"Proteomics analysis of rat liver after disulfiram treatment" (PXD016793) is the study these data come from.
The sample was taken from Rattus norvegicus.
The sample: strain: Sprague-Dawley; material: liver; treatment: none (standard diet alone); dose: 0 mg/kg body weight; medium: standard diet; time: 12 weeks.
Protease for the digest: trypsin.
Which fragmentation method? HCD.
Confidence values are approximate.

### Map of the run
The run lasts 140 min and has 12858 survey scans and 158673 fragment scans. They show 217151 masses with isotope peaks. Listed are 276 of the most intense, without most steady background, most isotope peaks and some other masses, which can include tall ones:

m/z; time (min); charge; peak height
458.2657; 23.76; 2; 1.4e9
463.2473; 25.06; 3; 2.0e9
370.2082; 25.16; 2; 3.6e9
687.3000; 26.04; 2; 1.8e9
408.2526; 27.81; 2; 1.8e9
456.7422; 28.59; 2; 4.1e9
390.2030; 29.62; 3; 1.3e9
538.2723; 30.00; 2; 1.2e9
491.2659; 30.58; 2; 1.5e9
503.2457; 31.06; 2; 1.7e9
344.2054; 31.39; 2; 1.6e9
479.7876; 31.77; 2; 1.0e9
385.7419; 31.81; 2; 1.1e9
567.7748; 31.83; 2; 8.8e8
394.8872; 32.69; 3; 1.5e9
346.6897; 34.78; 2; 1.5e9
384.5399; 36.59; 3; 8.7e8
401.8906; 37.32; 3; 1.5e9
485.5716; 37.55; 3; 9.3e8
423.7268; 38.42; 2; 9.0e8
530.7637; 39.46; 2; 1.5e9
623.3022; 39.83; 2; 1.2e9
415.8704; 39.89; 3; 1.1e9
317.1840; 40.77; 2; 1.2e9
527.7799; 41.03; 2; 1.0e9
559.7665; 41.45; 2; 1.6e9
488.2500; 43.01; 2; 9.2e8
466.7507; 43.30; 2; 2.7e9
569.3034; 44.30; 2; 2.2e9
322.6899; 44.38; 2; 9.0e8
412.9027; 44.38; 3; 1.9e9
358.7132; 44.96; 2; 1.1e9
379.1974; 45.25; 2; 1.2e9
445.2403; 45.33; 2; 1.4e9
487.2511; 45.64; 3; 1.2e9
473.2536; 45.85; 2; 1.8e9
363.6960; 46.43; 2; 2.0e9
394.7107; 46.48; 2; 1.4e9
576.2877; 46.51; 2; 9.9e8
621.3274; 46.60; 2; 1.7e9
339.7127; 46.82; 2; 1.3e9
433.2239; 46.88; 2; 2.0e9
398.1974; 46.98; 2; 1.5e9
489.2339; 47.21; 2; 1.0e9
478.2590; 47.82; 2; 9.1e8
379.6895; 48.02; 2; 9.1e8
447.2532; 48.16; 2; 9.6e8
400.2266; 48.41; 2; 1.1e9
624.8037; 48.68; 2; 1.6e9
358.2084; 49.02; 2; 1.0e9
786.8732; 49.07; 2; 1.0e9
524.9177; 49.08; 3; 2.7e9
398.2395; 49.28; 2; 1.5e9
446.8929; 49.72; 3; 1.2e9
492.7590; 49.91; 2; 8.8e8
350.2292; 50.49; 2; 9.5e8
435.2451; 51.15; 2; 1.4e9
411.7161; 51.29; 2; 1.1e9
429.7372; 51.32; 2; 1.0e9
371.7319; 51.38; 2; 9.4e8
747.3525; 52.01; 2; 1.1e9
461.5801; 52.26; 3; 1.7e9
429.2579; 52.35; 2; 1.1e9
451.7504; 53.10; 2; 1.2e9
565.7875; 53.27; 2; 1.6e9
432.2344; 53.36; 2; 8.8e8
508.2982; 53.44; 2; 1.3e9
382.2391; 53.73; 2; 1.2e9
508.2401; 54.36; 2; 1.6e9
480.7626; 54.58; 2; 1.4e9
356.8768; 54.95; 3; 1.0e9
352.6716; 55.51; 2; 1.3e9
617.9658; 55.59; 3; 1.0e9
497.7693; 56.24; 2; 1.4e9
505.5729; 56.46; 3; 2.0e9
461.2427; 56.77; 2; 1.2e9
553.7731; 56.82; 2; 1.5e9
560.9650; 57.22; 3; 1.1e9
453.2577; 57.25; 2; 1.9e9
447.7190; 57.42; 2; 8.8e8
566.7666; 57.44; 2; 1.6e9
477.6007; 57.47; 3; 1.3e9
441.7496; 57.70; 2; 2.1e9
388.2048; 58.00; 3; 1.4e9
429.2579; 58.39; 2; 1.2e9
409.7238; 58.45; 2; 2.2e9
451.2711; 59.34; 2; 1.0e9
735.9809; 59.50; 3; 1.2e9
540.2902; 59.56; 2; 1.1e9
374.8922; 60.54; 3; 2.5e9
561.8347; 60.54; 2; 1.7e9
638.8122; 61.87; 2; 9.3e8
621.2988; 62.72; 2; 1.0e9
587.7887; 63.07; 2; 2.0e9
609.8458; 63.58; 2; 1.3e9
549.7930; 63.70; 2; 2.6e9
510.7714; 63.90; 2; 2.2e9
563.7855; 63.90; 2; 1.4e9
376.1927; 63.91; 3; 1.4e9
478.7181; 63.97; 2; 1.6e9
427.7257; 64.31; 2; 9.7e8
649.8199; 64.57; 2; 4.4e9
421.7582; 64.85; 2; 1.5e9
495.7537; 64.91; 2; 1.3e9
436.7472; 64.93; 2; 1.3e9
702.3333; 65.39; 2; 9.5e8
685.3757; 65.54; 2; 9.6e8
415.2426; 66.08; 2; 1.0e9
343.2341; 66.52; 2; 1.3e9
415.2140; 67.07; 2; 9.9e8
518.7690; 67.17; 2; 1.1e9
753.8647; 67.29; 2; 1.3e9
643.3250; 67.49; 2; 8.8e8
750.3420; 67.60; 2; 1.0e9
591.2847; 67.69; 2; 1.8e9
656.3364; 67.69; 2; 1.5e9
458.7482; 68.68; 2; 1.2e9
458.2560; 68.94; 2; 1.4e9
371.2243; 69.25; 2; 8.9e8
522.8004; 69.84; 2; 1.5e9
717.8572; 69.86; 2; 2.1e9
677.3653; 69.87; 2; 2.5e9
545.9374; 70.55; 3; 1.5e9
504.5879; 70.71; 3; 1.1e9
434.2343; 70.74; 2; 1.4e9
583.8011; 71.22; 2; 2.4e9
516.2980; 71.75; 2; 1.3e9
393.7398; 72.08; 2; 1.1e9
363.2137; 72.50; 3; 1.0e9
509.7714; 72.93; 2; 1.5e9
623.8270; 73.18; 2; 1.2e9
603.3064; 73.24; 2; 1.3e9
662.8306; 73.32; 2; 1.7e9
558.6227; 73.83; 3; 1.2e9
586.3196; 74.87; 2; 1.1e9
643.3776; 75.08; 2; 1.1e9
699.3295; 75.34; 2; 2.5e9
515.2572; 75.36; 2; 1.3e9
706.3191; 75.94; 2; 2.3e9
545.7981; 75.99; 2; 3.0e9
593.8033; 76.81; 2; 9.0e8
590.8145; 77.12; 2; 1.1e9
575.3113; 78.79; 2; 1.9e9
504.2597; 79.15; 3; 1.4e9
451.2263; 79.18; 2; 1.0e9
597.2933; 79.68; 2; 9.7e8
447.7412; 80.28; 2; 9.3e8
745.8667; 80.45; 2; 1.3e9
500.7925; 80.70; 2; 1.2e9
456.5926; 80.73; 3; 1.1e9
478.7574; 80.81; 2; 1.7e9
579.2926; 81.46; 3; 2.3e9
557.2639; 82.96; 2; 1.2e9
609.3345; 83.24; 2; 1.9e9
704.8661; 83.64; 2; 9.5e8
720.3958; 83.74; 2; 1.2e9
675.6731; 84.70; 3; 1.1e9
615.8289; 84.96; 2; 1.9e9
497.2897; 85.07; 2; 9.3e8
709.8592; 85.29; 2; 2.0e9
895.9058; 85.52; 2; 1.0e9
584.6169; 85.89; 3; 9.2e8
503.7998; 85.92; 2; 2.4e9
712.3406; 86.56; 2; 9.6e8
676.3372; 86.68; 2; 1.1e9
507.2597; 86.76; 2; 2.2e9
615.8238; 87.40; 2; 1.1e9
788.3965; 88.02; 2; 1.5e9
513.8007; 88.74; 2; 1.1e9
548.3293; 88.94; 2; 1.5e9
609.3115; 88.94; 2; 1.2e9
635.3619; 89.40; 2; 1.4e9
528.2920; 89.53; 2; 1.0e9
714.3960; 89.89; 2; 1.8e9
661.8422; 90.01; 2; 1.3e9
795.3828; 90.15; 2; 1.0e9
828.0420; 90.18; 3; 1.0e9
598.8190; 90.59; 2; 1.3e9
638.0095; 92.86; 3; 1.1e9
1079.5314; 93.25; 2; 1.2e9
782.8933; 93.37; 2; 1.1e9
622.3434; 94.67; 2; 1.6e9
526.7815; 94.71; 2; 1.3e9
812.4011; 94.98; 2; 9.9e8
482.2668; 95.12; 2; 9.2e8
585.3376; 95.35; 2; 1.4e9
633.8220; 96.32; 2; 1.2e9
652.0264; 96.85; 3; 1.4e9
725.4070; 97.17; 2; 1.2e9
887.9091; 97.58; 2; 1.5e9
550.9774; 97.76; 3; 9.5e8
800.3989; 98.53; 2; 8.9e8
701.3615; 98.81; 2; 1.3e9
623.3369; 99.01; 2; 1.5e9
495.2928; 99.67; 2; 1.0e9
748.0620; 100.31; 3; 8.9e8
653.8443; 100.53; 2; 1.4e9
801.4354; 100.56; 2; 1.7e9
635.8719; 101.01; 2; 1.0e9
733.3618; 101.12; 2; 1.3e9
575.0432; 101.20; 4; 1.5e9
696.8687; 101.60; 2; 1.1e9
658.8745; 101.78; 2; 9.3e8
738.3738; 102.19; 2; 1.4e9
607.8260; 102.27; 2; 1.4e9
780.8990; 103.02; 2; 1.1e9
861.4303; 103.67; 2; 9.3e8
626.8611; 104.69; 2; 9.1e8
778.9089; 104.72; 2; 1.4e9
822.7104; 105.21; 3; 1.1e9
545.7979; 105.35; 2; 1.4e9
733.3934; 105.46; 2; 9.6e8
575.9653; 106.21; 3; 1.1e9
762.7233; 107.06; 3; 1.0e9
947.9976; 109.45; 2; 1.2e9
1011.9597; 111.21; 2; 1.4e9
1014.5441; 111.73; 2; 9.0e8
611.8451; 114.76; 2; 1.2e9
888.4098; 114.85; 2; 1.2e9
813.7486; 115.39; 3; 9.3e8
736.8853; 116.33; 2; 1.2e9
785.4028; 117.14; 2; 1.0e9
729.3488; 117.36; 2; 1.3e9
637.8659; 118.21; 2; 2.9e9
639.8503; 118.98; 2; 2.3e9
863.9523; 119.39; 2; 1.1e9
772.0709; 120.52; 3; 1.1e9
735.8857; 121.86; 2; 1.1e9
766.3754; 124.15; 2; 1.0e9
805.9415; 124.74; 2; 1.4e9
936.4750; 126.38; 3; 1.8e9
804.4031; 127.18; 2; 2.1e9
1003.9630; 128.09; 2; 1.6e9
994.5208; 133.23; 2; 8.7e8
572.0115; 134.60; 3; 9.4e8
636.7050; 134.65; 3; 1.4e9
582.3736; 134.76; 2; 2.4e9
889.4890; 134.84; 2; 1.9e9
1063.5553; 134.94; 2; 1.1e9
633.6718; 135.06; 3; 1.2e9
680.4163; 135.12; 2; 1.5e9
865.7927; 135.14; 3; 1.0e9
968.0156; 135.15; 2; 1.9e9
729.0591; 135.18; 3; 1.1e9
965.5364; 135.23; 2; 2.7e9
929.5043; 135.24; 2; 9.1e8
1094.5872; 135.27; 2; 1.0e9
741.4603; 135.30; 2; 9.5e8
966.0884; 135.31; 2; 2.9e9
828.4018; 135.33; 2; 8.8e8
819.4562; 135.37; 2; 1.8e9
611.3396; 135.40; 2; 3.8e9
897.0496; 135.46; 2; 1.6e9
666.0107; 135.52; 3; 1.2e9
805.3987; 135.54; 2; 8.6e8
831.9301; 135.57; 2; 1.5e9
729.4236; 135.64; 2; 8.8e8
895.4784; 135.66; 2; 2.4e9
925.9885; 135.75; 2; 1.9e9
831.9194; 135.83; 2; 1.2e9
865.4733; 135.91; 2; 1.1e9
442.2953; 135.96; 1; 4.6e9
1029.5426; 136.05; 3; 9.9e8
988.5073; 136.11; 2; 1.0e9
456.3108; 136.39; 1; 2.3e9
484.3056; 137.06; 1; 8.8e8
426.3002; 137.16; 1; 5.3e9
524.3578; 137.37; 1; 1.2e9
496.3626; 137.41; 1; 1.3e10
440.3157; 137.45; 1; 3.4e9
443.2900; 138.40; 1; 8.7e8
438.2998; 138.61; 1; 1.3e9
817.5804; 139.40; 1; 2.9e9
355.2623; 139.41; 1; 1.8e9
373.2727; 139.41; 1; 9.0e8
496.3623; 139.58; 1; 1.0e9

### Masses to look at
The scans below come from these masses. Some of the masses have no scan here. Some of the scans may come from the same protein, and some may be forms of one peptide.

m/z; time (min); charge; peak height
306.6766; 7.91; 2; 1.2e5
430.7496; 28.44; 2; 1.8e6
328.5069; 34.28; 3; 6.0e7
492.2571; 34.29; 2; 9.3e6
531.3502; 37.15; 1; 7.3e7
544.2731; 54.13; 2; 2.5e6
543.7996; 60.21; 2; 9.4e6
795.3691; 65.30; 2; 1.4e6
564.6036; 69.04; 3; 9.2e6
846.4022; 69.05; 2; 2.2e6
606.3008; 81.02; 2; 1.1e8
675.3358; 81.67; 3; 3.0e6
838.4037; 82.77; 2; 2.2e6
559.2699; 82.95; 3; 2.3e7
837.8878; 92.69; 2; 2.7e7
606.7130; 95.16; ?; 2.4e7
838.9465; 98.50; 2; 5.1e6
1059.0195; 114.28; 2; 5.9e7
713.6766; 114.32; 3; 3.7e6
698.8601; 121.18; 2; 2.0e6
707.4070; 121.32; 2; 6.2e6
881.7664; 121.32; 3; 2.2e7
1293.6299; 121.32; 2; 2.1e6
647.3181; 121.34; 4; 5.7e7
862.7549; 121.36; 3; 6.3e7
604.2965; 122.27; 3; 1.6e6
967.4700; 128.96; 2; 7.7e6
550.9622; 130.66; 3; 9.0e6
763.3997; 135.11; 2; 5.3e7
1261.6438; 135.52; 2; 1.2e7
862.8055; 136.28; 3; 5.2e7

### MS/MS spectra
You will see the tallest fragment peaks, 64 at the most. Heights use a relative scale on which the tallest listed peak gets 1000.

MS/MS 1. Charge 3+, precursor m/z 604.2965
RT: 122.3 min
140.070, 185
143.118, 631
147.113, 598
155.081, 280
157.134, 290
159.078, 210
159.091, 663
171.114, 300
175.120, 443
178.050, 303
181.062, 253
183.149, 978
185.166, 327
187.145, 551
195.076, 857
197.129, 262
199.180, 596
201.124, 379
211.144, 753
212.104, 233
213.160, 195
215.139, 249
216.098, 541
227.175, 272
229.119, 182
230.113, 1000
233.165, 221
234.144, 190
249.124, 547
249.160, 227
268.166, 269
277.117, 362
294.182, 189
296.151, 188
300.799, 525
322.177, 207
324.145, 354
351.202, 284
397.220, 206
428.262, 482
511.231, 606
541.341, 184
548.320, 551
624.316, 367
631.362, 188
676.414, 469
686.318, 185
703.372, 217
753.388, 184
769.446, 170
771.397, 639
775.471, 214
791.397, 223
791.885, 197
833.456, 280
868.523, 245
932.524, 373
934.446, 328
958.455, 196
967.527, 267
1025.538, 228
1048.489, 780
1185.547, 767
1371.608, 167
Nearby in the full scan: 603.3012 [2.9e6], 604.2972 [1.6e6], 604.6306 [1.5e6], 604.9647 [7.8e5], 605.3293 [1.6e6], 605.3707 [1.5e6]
Assignments:
  147.113 y1
  159.091 immonium W
  212.104 b2-H2O
  230.113 b2
  294.182 y2
  351.202 y3
  397.220 int. PLW
  511.231 y4
  624.316 y5
  686.318 y10(2+)
  934.446 y7
  1048.489 y8
  1185.547 y9
Plausible peptides:
1. TQPLWHNYFLC[+57.0215]GFK	confident, 99%

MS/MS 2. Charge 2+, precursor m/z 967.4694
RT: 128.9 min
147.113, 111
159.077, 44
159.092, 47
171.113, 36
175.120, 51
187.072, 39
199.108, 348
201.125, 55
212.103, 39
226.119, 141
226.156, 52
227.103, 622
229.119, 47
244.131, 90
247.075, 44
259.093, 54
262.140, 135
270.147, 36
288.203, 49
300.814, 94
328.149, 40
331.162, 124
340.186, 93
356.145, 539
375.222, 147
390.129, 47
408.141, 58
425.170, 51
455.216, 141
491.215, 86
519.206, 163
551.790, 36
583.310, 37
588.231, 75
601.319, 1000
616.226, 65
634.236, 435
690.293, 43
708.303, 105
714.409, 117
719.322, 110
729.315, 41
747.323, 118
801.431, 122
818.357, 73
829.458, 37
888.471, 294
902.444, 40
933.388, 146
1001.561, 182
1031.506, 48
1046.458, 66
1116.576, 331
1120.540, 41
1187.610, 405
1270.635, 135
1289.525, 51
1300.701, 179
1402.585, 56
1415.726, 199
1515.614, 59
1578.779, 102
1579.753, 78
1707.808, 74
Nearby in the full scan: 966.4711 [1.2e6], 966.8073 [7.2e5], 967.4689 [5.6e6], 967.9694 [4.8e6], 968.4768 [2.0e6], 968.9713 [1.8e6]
Assignments:
  147.113 y1
  159.077 int. AD-CO
  187.072 int. AD
  199.108 a2
  201.125 int. LS
  227.103 b2
  229.119 int. DL
  244.131 y2-H2O
  259.093 int. EE
  262.140 y2
  328.149 a3
  340.186 int. LPE
  356.145 b3
  375.222 y3
  390.129 int. EYD-H2O
  408.141 int. EYD
  455.216 int. PEID
  491.215 a4
  519.206 b4
  583.310 y5-H2O
  601.319 y5
  616.226 b5-H2O
  634.236 b5
  714.409 y6
  719.322 a6
  729.315 b6-H2O
  747.323 b6
  801.431 y7
  818.357 b7
  888.471 y8
  933.388 b8
  1001.561 y9
  1046.458 b9
  1116.576 y10
  1187.610 y11
  1300.701 y12
  1415.726 y13
  1578.779 y14
  1707.808 y15
Plausible peptides:
1. PEEYDLADLSSLPEIDK	confident, 99%

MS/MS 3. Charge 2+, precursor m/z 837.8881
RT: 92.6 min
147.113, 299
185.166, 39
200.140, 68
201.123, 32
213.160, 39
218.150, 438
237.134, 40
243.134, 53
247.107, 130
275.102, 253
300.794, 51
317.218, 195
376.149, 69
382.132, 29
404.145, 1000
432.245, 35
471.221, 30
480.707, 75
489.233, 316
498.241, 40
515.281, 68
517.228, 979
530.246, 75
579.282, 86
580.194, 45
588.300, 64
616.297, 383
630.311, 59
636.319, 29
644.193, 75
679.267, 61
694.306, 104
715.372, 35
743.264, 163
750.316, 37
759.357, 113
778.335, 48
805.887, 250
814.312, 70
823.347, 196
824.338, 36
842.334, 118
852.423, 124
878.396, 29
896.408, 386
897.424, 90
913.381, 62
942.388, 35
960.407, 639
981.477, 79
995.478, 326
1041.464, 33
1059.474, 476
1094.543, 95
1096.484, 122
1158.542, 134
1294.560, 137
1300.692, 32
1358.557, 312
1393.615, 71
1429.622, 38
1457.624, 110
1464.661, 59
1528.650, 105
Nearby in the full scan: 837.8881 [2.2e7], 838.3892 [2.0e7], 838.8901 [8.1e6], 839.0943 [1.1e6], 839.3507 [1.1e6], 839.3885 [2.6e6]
Assignments:
  147.113 y1
  185.166 int. LV-CO
  200.140 y2-H2O
  201.123 y2-NH3
  213.160 int. LV
  218.150 y2
  237.134 int. VH
  243.134 int. EL
  247.107 a2
  275.102 b2
  317.218 y3
  376.149 a3
  404.145 b3
  432.245 y4
  480.707 y8(2+)
  489.233 a4
  498.241 y9-CH4SO(2+)
  515.281 y5-CH4SO
  517.228 b4
  530.246 y9(2+)
  579.282 y5
  588.300 a5
  616.297 b5
  630.311 y6-CH4SO
  636.319 y11(2+)
  694.306 y6
  715.372 b6
  805.887 parent-CH4SO(2+)
  823.347 y7
  852.423 b7
  896.408 y8-CH4SO
  942.388 y8-H2O
  960.407 y8
  995.478 y9-CH4SO
  1041.464 y9-H2O
  1059.474 y9
  1094.543 y10-CH4SO
  1096.484 b9
  1158.542 y10
  1294.560 b11-CH4SO
  1358.557 b11
  1429.622 a12
  1457.624 b12
  1464.661 b13-CH4SO
  1528.650 b13
Plausible peptides:
1. [-17.0265]-QYELVVHEDM[+15.9949]DVAK	confident, 99%

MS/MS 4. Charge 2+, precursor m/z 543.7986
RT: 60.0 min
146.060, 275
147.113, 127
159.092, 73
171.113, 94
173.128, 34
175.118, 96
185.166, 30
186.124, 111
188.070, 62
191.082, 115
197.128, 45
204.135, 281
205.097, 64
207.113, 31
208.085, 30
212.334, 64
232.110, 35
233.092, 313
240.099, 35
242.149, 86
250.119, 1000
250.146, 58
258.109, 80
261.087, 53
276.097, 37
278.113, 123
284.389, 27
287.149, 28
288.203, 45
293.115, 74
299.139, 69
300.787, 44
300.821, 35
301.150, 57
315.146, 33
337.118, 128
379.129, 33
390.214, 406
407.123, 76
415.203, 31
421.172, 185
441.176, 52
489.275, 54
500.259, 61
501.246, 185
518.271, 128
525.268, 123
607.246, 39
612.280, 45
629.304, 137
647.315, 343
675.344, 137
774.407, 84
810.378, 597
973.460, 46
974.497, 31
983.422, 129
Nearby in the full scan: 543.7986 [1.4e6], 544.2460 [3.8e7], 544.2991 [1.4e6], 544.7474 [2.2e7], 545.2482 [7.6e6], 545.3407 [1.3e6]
Assignments:
  171.113 b2
  175.118 y1
  242.149 b3
  489.275 y5
  675.344 y7
  774.407 y8
Plausible peptides:
1. LGAAVADSGIGR	probable, 90%
Likely also present: NYYEQWGK, 2+, precursor 544.25. Ions: y1 147.113, y2 204.135, b2 278.113, y3 390.214, b3 441.176, y4 518.271, y5 647.315, y6 810.378

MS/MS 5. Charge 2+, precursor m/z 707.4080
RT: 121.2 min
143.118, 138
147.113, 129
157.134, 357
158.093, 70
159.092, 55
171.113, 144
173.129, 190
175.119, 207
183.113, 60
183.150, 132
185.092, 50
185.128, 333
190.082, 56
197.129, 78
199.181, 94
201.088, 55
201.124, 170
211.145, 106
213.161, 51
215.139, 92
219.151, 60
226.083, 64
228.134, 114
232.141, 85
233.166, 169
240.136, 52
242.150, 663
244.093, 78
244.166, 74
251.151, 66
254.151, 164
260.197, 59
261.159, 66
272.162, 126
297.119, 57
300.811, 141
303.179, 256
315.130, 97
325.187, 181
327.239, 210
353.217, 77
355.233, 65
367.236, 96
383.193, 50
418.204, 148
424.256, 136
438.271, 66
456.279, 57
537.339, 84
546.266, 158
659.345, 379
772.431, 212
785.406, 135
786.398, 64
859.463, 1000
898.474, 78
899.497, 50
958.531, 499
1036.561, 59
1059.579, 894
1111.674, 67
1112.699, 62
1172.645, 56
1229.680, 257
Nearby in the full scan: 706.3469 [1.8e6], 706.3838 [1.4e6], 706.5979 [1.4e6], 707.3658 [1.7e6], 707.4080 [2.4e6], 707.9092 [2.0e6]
Assignments:
  143.118 int. LG-CO
  157.134 a2
  158.093 y1-NH3
  171.113 int. LG
  173.129 int. TV-CO
  175.119 y1
  183.113 int. TV-H2O
  185.128 b2
  197.129 int. LT-H2O
  201.124 int. TV
  215.139 int. LT
  232.141 y2
  242.150 b3
  244.093 int. QD
  254.151 int. GLT-H2O
  272.162 int. GLT
  303.179 y3
  315.130 int. QDA
  327.239 a4
  355.233 b4
  418.204 y4
  438.271 b5-H2O
  456.279 b5
  537.339 b6-H2O
  546.266 y5
  659.345 y6
  772.431 y7
  859.463 y8
  958.531 y9
  1059.579 y10
  1229.680 y12
Plausible peptides:
1. ALGLTVSLIQDAGR	confident, 99%

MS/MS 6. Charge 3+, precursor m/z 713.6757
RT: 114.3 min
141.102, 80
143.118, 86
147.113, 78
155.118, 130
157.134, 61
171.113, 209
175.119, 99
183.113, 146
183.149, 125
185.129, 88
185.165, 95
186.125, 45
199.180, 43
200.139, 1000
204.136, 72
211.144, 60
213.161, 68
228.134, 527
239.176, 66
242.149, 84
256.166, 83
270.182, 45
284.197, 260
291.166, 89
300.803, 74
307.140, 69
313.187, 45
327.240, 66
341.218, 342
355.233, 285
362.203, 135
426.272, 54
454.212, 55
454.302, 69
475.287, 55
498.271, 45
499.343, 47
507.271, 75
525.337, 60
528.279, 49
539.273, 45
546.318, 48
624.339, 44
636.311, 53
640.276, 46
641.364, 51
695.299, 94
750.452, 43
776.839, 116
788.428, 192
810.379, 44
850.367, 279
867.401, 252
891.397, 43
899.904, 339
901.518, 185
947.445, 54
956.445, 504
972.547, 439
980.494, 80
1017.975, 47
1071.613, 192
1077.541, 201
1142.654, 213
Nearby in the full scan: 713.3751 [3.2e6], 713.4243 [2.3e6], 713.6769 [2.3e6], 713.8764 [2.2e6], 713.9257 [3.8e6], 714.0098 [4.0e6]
Assignments:
  175.119 y1
  185.165 int. IV-CO
  200.139 a2
  213.161 int. IV
  228.134 b2
  341.218 b3
  507.271 y4
  636.311 y5
  695.299 y13(2+)
  776.839 y14(2+)
  850.367 y15(2+)
  891.397 y16-NH3(2+)
  899.904 y16(2+)
  947.445 y17-H2O(2+)
  956.445 y17(2+)
Plausible peptides:
1. NIIVFYGSQTGTAEEFANR plus a sodium ion in place of a proton (+21.982 Da), site not determined	possible, 40%

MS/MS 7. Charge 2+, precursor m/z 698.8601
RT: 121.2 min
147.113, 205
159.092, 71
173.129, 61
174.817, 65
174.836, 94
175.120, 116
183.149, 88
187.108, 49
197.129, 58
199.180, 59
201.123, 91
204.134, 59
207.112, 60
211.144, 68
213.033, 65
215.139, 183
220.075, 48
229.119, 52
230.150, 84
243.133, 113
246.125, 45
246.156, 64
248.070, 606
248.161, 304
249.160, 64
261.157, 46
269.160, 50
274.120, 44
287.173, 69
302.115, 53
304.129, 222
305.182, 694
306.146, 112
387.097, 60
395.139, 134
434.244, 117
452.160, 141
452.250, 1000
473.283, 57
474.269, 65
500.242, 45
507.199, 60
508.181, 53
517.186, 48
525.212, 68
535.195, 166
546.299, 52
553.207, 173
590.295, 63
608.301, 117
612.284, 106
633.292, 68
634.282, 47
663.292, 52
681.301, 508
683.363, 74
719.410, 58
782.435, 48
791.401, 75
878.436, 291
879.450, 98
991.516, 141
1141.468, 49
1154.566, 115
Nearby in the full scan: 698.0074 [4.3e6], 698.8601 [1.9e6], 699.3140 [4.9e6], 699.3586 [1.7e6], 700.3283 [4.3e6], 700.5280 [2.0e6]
Assignments:
  159.092 immonium W
  175.120 y1
  215.139 a2
  243.133 b2
  246.156 y2
  287.173 y5(2+)
  474.269 y4
  791.401 y6
  878.436 y7
  991.516 y8
  1154.566 y9
Plausible peptides:
1. ELYLSW[+31.9898]VVEAR	probable, 85%

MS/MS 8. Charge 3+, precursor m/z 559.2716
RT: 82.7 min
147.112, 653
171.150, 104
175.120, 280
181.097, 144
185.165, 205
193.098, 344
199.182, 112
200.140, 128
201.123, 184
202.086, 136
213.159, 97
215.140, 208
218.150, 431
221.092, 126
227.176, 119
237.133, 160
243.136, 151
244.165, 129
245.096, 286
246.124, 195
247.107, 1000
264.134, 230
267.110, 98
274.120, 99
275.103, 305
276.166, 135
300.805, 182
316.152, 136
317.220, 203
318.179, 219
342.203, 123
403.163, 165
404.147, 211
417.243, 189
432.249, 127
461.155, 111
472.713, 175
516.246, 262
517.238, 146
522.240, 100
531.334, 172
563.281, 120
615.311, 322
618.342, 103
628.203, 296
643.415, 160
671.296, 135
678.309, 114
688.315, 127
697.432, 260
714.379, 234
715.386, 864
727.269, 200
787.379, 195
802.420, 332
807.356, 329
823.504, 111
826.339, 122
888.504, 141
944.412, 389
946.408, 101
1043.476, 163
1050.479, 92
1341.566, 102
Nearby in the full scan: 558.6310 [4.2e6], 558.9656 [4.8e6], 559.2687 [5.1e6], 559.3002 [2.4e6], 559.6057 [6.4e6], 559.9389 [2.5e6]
Relative to scan 3, the neutral mass is about 1.03 Da heavier. Recurring here: that scan's y1, y2, y3 and y4.
Assignments:
  147.112 y1
  200.140 y2-H2O
  201.123 y2-NH3
  218.150 y2
  264.134 a2
  274.120 b2-H2O
  275.103 b2-NH3
  317.220 y3
  342.203 int. ELV
  403.163 b3-H2O
  404.147 b3-NH3
  432.249 y4
  472.713 y8(2+)
  516.246 b4-H2O
  517.238 b4-NH3
  522.240 y9(2+)
  563.281 y5
  615.311 b5-H2O
  671.296 b11-H2O(2+)
  678.309 y6
  714.379 b6-H2O
  807.356 y7
  944.412 y8
  1043.476 y9
  1341.566 b11-H2O
Plausible peptides:
1. QYELVVHEDMDVAK	confident, 99%
Likely also present: VKDTEDVPM[+15.9949]ILVGNK, 3+, precursor 558.63. Ions: y3 318.179, y4 417.243, y6 643.415, b6 688.315, b7 787.379

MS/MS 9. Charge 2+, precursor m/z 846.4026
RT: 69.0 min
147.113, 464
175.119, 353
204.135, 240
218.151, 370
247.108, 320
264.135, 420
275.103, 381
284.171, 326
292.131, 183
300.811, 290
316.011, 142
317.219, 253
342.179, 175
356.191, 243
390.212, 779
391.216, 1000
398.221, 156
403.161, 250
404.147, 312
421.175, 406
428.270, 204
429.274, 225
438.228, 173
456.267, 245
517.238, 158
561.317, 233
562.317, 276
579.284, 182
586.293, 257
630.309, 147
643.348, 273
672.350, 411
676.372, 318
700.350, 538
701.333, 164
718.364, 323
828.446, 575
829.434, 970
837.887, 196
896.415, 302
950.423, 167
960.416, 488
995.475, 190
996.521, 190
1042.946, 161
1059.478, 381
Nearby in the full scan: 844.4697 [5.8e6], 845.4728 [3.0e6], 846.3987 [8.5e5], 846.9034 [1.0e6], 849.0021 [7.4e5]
Compared with scan 8, the neutral mass is about 16.00 Da heavier. The peaks in common include scan 8's y1, y2 and y3. Moved by the same mass: that scan's y5 to 579.284, y8 to 960.416, y9 to 1059.478.
Assignments:
  147.113 y1
  218.151 y2
  264.135 a2
  275.103 b2-NH3
  292.131 b2
  317.219 y3
  403.161 b3-H2O
  404.147 b3-NH3
  421.175 b3
  579.284 y5
  630.309 y6-CH4SO
  837.887 parent-NH3(2+)
  896.415 y8-CH4SO
  960.416 y8
  1059.478 y9
Plausible peptides:
1. QYELVVHEDM[+15.9949]DVAK	confident, 99%

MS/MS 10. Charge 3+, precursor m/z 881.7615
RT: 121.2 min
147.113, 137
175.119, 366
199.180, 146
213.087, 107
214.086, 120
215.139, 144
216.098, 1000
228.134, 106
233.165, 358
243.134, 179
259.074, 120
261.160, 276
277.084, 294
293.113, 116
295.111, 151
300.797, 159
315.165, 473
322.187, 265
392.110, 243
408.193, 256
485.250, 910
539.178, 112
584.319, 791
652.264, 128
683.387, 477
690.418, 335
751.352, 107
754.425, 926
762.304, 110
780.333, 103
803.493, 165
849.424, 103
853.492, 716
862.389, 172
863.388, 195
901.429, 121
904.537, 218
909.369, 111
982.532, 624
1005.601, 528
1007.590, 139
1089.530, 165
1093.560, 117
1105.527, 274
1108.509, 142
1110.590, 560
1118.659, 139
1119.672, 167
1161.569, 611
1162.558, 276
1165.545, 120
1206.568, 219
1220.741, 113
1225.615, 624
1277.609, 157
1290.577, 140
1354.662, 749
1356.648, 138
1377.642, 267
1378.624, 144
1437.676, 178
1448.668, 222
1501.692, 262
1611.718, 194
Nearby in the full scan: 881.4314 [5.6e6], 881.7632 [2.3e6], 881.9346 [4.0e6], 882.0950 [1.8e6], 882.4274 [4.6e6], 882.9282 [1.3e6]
Assignments:
  147.113 y1
  216.098 b2
  315.165 b3
  1108.509 y18(2+)
  1161.569 y9
  1377.642 y11
  1448.668 y12
  1611.718 y13
Plausible peptides:
1. TNVLYELAQYASEPSEQEHLH[+57.0215]K	unlikely, 20%
2. TNVLYELAQYASEPSEQEH[+57.0215]LHK	unlikely, 15%

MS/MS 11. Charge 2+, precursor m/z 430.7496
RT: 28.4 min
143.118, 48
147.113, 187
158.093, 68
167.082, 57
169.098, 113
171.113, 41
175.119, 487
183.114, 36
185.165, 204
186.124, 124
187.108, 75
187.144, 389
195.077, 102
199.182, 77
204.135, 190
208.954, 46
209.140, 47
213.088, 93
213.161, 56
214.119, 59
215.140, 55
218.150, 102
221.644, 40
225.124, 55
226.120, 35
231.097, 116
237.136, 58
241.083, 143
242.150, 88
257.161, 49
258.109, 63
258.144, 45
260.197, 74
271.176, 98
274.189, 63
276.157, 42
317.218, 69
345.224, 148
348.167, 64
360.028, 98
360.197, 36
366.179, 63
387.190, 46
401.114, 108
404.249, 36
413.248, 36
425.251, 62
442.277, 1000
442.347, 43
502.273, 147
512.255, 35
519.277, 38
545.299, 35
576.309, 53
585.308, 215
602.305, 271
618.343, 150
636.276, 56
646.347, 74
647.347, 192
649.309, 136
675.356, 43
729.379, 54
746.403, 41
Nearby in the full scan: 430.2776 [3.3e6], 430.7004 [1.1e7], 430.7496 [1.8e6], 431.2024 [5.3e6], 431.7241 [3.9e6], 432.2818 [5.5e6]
Assignments: -
Plausible peptides: no confident match

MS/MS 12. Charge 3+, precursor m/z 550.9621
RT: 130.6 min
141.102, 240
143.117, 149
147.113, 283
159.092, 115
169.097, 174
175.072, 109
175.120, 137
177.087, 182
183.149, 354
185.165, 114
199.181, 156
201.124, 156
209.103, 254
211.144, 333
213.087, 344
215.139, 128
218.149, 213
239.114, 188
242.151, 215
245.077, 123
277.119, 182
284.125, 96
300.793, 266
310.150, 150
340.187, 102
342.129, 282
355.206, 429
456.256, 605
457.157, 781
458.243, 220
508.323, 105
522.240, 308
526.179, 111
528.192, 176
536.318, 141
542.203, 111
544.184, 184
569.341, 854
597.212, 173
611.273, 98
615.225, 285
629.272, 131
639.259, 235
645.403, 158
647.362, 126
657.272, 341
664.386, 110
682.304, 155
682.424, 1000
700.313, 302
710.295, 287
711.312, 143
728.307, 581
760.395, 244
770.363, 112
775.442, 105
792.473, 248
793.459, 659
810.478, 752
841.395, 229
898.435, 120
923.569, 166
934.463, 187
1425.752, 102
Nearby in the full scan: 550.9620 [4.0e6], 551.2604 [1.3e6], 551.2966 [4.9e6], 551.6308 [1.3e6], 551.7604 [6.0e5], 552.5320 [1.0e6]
Assignments:
  141.102 a2
  147.113 y1
  169.097 b2
  201.124 y2-NH3
  209.103 int. HA
  213.087 int. PD
  215.139 int. LT
  218.149 y2
  239.114 int. TH
  242.151 int. IQ
  245.077 int. DE
  284.125 b3
  310.150 int. THA
  342.129 int. PDE
  355.206 y3
  456.256 y4
  457.157 int. PDED
  528.192 b5
  544.184 int. PDEDS
  569.341 y5
  597.212 b6-H2O
  615.225 b6
  657.272 int. PDEDSL
  682.424 y6
  700.313 a7
  710.295 b7-H2O
  728.307 b7
  792.473 y7-H2O
  793.459 y7-NH3
  810.478 y7
  841.395 b8
  923.569 y8
Plausible peptides:
1. APDEDSLIQLLTHAK	probable, 95%

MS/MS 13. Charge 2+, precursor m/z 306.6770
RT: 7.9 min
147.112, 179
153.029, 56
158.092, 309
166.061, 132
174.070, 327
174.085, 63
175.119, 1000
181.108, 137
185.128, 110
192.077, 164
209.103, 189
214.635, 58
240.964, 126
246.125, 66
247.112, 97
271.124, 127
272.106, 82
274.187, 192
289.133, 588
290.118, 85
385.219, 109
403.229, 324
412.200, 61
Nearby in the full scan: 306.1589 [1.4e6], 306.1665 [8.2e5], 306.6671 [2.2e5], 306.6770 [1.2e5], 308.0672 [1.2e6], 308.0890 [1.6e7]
Assignments: -
Plausible peptides: no peptide assigned

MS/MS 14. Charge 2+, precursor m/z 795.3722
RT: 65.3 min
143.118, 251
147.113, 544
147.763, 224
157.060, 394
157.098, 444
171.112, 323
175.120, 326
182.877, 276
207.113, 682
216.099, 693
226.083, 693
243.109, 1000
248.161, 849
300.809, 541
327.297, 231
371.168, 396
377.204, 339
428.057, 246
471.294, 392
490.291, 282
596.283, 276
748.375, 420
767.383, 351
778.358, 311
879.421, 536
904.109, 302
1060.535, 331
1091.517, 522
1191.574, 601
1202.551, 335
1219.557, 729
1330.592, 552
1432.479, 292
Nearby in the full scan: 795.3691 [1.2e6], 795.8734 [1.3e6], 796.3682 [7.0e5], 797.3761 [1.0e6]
Assignments:
  147.113 y1
  226.083 b2-NH3
  243.109 b2
  248.161 y2
  371.168 b3
  377.204 y3
  490.291 y4
  748.375 y6
  1091.517 y9
  1202.551 y10-NH3
  1330.592 y11-NH3
Plausible peptides:
1. NQQQDDIEELETK	confident, 99%

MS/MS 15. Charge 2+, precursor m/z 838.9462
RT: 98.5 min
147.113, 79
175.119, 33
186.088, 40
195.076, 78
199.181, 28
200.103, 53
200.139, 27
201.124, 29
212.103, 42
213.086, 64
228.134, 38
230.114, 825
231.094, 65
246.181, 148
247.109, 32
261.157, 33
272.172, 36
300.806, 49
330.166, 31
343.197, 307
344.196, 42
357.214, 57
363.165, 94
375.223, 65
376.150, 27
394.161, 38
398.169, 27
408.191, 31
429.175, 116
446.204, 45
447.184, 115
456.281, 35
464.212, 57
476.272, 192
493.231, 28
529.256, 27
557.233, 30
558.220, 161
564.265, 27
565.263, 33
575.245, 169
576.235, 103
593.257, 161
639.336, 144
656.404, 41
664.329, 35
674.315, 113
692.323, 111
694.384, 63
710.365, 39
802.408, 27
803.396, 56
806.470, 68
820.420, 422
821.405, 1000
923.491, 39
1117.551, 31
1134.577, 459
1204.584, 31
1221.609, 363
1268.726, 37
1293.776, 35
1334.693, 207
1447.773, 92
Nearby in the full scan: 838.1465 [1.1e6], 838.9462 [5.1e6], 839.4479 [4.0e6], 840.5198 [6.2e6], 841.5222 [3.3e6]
Assignments:
  147.113 y1
  212.103 b2-H2O
  213.086 b2-NH3
  230.114 b2
  343.197 b3
  456.281 b4
  1117.551 y10-NH3
  1134.577 y10
  1204.584 y11-NH3
  1221.609 y11
  1334.693 y12
  1447.773 y13
Plausible peptides:
1. TQILSPNTQGELTFK	confident, 99%

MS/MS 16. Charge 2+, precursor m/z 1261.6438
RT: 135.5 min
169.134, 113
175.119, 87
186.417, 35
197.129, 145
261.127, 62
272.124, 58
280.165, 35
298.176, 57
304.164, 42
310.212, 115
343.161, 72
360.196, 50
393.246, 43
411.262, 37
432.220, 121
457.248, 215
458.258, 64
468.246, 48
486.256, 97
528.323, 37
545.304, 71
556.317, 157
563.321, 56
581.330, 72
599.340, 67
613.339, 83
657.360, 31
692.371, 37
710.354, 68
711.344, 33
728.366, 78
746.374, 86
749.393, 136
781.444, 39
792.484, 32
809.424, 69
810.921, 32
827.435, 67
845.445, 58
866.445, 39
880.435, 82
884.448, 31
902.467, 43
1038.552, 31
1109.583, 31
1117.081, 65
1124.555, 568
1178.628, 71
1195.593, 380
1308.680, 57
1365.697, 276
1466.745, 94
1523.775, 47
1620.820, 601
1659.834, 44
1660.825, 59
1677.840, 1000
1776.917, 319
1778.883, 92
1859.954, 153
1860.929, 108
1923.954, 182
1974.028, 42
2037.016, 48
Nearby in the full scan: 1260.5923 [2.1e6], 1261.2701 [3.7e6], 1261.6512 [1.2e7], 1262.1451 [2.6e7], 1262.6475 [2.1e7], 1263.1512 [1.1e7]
Assignments:
  169.134 int. PV-CO
  175.119 y1
  197.129 int. PV
  261.127 int. IM[+15.9949]
  272.124 b3-H2O
  280.165 int. TPV-H2O
  298.176 int. TPV
  304.164 y2
  310.212 int. PVI
  360.196 int. VIM[+15.9949]
  411.262 int. TPVI
  432.220 y3
  457.248 int. PVIM[+15.9949]
  458.258 a5
  468.246 b5-H2O
  486.256 b5
  545.304 y4
  556.317 int. PVIM[+15.9949]V
  581.330 b6-H2O
  599.340 b6
  613.339 int. PVIM[+15.9949]VG
  692.371 y5
  728.366 b7-H2O
  746.374 b7
  749.393 y6
  781.444 b8-CH4SO
  810.921 y15(2+)
  827.435 b8-H2O
  845.445 b8
  880.435 y7
  884.448 b9-H2O
  902.467 b9
  1117.081 y21(2+)
  1124.555 y9
  1195.593 y10
  1308.680 y11
  1365.697 y12
  1466.745 y13
  1523.775 y14
  1620.820 y15
  1659.834 y16-H2O
  1660.825 y16-NH3
  1677.840 y16
  1776.917 y17
  1859.954 y18-CH4SO
  1923.954 y18
  2037.016 y19
Plausible peptides:
1. STTPVIM[+15.9949]VGPGTGIAPFMGFIQER	confident, 99%

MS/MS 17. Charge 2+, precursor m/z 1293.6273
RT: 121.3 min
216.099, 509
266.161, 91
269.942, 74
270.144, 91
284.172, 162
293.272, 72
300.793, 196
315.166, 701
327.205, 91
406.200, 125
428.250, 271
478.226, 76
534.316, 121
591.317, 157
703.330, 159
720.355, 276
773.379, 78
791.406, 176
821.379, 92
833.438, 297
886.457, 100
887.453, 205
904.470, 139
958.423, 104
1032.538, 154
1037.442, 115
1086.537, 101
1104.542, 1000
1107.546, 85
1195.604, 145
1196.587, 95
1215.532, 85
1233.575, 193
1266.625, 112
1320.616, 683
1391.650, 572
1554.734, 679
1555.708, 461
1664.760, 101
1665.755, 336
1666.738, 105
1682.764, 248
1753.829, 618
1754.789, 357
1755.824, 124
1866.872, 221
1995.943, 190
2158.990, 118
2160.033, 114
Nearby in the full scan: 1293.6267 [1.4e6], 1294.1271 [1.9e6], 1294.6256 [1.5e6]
Assignments:
  216.099 b2
  266.161 y2-H2O
  284.172 y2
  315.166 b3
  406.200 int. LYE
  428.250 b4
  534.316 y4
  591.317 b5
  703.330 b6-NH3
  720.355 b6
  791.406 y6
  833.438 b7
  886.457 b8-H2O
  887.453 b8-NH3
  904.470 b8
  1032.538 b9
  1086.537 y9-H2O
  1104.542 y9
  1195.604 b10
  1233.575 y10
  1266.625 b11
  1320.616 y11
  1391.650 y12
  1554.734 y13
  1664.760 y14-H2O
  1665.755 y14-NH3
  1682.764 y14
  1753.829 y15
  1866.872 y16
  1995.943 y17
  2158.990 y18
Plausible peptides:
1. TNVLYELAQYASEPSEQEHLHK	confident, 99%

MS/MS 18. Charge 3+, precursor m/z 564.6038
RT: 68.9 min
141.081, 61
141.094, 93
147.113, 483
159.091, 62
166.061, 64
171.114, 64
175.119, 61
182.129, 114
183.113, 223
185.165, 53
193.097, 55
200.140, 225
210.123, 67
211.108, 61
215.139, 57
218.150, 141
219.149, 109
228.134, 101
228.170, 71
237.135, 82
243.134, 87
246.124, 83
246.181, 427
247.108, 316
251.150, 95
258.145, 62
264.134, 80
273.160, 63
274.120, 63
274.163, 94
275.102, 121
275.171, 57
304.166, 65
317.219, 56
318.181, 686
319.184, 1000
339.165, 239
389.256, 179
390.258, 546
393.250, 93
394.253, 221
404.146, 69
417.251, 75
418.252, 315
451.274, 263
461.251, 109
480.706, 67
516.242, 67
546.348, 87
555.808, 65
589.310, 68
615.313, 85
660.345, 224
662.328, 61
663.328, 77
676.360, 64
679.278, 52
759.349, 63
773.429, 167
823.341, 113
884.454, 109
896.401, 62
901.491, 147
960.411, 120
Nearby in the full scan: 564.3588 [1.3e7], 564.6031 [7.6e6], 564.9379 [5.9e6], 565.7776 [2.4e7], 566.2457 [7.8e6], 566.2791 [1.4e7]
The same neutral mass as scan 9, in a different charge state and at about the same time. The peaks in common include scan 9's y1, y2, y3 and y8.
Assignments:
  147.113 y1
  200.140 y2-H2O
  218.150 y2
  264.134 a2
  274.120 b2-H2O
  275.102 b2-NH3
  317.219 y3
  404.146 b3-NH3
  480.706 y8(2+)
  516.242 b4-H2O
  615.313 b5-H2O
  759.349 y7-CH4SO
  823.341 y7
  960.411 y8
Plausible peptides:
1. QYELVVHEDM[+15.9949]DVAK	probable, 90%

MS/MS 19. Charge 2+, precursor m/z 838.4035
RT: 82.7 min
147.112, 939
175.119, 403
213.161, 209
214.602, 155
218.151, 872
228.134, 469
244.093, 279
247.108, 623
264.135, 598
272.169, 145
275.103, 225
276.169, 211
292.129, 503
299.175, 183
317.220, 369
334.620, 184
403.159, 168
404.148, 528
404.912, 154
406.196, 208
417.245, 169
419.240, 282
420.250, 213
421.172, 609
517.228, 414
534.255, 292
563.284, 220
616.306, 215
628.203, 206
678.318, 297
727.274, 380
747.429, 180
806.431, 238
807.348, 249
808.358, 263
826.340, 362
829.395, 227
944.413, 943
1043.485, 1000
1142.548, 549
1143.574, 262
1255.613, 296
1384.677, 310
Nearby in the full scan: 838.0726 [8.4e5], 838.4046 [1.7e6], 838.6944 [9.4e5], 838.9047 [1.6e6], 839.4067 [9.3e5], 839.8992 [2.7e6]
The same neutral mass as scan 8, in a different charge state and at about the same time. Recurring here: scan 8's y1, y2, y3, y5, y6, y7, y8 and y9.
Assignments:
  147.112 y1
  213.161 int. LV
  218.151 y2
  264.135 a2
  275.103 b2-NH3
  292.129 b2
  317.220 y3
  403.159 b3-H2O
  404.148 b3-NH3
  406.196 int. YEL
  421.172 b3
  517.228 b4-NH3
  534.255 b4
  563.284 y5
  616.306 b5-NH3
  678.318 y6
  807.348 y7
  829.395 parent-H2O(2+)
  944.413 y8
  1043.485 y9
  1142.548 y10
  1384.677 y12
Plausible peptides:
1. QYELVVHEDMDVAK	confident, 99%

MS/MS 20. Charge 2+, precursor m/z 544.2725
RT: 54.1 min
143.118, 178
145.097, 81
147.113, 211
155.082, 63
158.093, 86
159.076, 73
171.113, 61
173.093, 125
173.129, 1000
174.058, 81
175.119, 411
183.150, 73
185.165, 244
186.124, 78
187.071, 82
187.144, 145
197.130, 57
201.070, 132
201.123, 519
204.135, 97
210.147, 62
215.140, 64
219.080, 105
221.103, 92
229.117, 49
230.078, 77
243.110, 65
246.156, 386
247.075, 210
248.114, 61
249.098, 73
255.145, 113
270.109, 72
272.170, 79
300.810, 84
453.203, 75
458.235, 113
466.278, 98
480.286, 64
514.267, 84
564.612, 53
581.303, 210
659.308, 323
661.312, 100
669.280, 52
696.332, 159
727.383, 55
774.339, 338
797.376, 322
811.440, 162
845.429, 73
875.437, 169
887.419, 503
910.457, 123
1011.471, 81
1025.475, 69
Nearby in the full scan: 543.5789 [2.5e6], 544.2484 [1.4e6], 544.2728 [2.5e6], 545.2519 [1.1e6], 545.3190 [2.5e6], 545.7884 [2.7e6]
Assignments:
  158.093 y1-NH3
  159.076 int. DA-CO
  173.129 a2
  175.119 y1
  187.071 int. DA
  201.123 b2
  229.117 int. LD
  246.156 y2
  458.235 y4
  659.308 y6
  774.339 y7
  887.419 y8
Plausible peptides:
1. SILDSNPDAR	confident, 99%

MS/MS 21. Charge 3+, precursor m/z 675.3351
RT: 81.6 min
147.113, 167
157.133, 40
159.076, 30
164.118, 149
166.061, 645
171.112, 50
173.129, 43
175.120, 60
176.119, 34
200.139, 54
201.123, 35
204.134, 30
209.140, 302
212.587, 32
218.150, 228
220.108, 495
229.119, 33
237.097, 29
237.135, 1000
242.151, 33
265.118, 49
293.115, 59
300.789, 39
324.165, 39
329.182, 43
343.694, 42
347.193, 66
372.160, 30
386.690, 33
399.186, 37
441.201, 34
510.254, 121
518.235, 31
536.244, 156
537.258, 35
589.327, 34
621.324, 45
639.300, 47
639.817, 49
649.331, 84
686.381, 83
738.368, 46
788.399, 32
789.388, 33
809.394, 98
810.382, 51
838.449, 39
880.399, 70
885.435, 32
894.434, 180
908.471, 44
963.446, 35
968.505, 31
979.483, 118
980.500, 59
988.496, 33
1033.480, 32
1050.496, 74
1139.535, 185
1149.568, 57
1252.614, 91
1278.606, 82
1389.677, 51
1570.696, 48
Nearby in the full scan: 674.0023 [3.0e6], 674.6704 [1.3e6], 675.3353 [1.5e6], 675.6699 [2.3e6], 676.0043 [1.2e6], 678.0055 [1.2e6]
Assignments:
  147.113 y1
  171.112 int. AV
  200.139 y2-H2O
  201.123 y2-NH3
  209.140 a2
  218.150 y2
  229.119 int. VE
  237.135 b2
  242.151 int. AVA
  265.118 int. EY-CO
  293.115 int. EY
  324.165 int. SVH
  329.182 y3-H2O
  347.193 y3
  386.690 b7(2+)
  399.186 int. PN[+0.9840]SV
  510.254 y4
  518.235 b5-H2O
  536.244 b5
  639.300 y5
  649.331 int. PN[+0.9840]SVHI
  738.368 y6
  788.399 y14(2+)
  809.394 y7
  885.435 y16-H2O(2+)
  894.434 y16(2+)
  908.471 y8
  1139.535 y10
  1252.614 y11
  1389.677 y12
Plausible peptides:
1. VHPN[+0.9840]SVHIC[+57.0215]AVAVEYEAK	probable, 95%

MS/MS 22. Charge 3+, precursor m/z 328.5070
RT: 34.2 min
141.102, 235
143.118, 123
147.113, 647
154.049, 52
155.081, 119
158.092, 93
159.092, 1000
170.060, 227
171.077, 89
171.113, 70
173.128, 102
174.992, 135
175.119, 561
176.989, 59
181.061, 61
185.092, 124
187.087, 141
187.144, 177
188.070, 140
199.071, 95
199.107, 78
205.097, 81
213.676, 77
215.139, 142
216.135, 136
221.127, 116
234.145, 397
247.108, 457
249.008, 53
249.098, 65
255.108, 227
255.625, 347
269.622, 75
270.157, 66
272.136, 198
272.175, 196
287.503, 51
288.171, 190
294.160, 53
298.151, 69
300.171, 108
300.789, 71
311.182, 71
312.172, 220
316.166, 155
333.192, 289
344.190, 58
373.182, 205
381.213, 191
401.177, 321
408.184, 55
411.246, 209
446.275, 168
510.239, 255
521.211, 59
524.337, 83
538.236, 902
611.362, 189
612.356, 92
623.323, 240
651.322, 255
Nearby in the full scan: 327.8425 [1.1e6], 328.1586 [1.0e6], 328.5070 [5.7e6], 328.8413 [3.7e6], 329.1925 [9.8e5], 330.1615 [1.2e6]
Assignments:
  147.113 y1
  159.092 immonium W
  255.108 b2-NH3
  269.622 b4(2+)
  272.136 b2
  316.166 y2-NH3
  333.192 y2
  373.182 a3
  401.177 b3
  446.275 y3
  510.239 a4
  521.211 b4-NH3
  538.236 b4
  623.323 a5
  651.322 b5
Plausible peptides:
1. DREHLWK	confident, 99%

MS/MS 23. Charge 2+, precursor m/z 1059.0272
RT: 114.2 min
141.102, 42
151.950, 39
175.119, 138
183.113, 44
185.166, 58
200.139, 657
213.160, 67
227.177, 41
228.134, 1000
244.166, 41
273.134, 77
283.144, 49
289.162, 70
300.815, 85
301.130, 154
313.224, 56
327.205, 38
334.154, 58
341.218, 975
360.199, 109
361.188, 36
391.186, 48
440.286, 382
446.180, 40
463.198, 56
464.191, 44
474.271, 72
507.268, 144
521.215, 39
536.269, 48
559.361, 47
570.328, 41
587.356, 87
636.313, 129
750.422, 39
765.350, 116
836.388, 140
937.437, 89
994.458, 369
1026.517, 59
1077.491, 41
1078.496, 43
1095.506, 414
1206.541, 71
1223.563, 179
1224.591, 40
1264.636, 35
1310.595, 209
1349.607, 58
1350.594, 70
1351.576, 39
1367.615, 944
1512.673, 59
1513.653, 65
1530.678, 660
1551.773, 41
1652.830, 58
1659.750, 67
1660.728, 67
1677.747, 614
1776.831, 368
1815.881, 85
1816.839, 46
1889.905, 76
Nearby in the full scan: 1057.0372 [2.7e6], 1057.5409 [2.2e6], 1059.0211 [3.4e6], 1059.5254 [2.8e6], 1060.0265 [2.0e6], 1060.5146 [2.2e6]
Assignments:
  175.119 y1
  185.166 int. IV-CO
  200.139 a2
  213.160 int. IV
  227.177 int. II
  228.134 b2
  289.162 y2
  313.224 a3
  341.218 b3
  360.199 y3
  440.286 b4
  507.268 y4
  559.361 a5
  570.328 b5-NH3
  587.356 b5
  636.313 y5
  750.422 b6
  765.350 y6
  836.388 y7
  937.437 y8
  994.458 y9
  1077.491 y10-H2O
  1078.496 y10-H2O+i
  1095.506 y10
  1206.541 y11-NH3
  1223.563 y11
  1310.595 y12
  1349.607 y13-H2O
  1350.594 y13-NH3
  1367.615 y13
  1512.673 y14-H2O
  1513.653 y14-NH3
  1530.678 y14
  1659.750 y15-H2O
  1660.728 y15-NH3
  1677.747 y15
  1776.831 y16
  1889.905 y17
Plausible peptides:
1. NIIVFYGSQTGTAEEFANR	probable, 90%

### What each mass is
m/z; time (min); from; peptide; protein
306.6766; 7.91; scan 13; not assigned; -
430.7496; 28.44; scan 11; not assigned; -
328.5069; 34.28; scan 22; DREHLWK; Por
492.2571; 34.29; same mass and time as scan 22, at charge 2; DREHLWK; Por
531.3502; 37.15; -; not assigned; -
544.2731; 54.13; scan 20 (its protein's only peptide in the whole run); SILDSNPDAR; Meak7 (rests on one peptide)
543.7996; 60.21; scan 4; LGAAVADSGIGR; Wnk1
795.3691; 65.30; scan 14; NQQQDDIEELETK; Wnk1
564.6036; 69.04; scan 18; QYELVVHEDM[+15.9949]DVAK; Por
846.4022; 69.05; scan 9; QYELVVHEDM[+15.9949]DVAK; Por
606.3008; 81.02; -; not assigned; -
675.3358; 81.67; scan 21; VHPN[+0.9840]SVHIC[+57.0215]AVAVEYEAK; Por
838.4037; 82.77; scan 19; QYELVVHEDMDVAK; Por
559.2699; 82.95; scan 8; QYELVVHEDMDVAK; Por
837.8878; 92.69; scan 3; [-17.0265]-QYELVVHEDM[+15.9949]DVAK; Por
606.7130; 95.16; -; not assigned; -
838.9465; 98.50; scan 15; TQILSPNTQGELTFK; Galk2
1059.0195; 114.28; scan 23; NIIVFYGSQTGTAEEFANR; Por
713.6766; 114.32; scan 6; NIIVFYGSQTGTAEEFANR with a sodium ion in place of a proton (+21.982 Da) (unlocalised) (only a guess); Por, if the peptide is right
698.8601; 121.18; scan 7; ELYLSW[+31.9898]VVEAR; Por
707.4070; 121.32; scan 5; ALGLTVSLIQDAGR; Ptrh2
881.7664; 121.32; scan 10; TNVLYELAQYASEPSEQEHLH[+57.0215]K (only a guess); Por, if the peptide is right
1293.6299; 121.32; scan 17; TNVLYELAQYASEPSEQEHLHK; Por
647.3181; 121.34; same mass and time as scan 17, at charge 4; TNVLYELAQYASEPSEQEHLHK; Por
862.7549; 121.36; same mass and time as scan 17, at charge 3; TNVLYELAQYASEPSEQEHLHK; Por
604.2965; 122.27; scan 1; TQPLWHNYFLC[+57.0215]GFK; Galk2
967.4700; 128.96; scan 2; PEEYDLADLSSLPEIDK; Por
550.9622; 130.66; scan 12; APDEDSLIQLLTHAK; Ptrh2
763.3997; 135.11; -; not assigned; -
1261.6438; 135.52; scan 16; STTPVIM[+15.9949]VGPGTGIAPFMGFIQER; Por
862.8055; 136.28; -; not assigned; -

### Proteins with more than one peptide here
- Scans 1 and 15: 2 peptides of N-acetylgalactosamine kinase (Galk2, Q5XIG6). These scans cover residues 103-116 and 313-327 of its 458 residues.
- Scans 2, 3, 7, 8, 9, 16, 17, 18, 19, 21, 22 and 23: 8 peptides of NADPH--cytochrome P450 reductase (Por, P00388). These scans cover residues 79-97, 114-130, 244-257, 383-404, 414-424, 464-481, 524-547 and 612-618 of its 678 residues. Scans 6 and 10 may belong here too.
- Scans 4 and 14: 2 peptides of Serine/threonine-protein kinase WNK1 (Wnk1, Q9JIH7). These scans cover residues 37-48 and 198-210 of its 2126 residues.
- Scans 5 and 12: 2 peptides of Peptidyl-tRNA hydrolase 2, mitochondrial (Ptrh2, F6S1A7). These scans cover residues 122-150 of its 181 residues.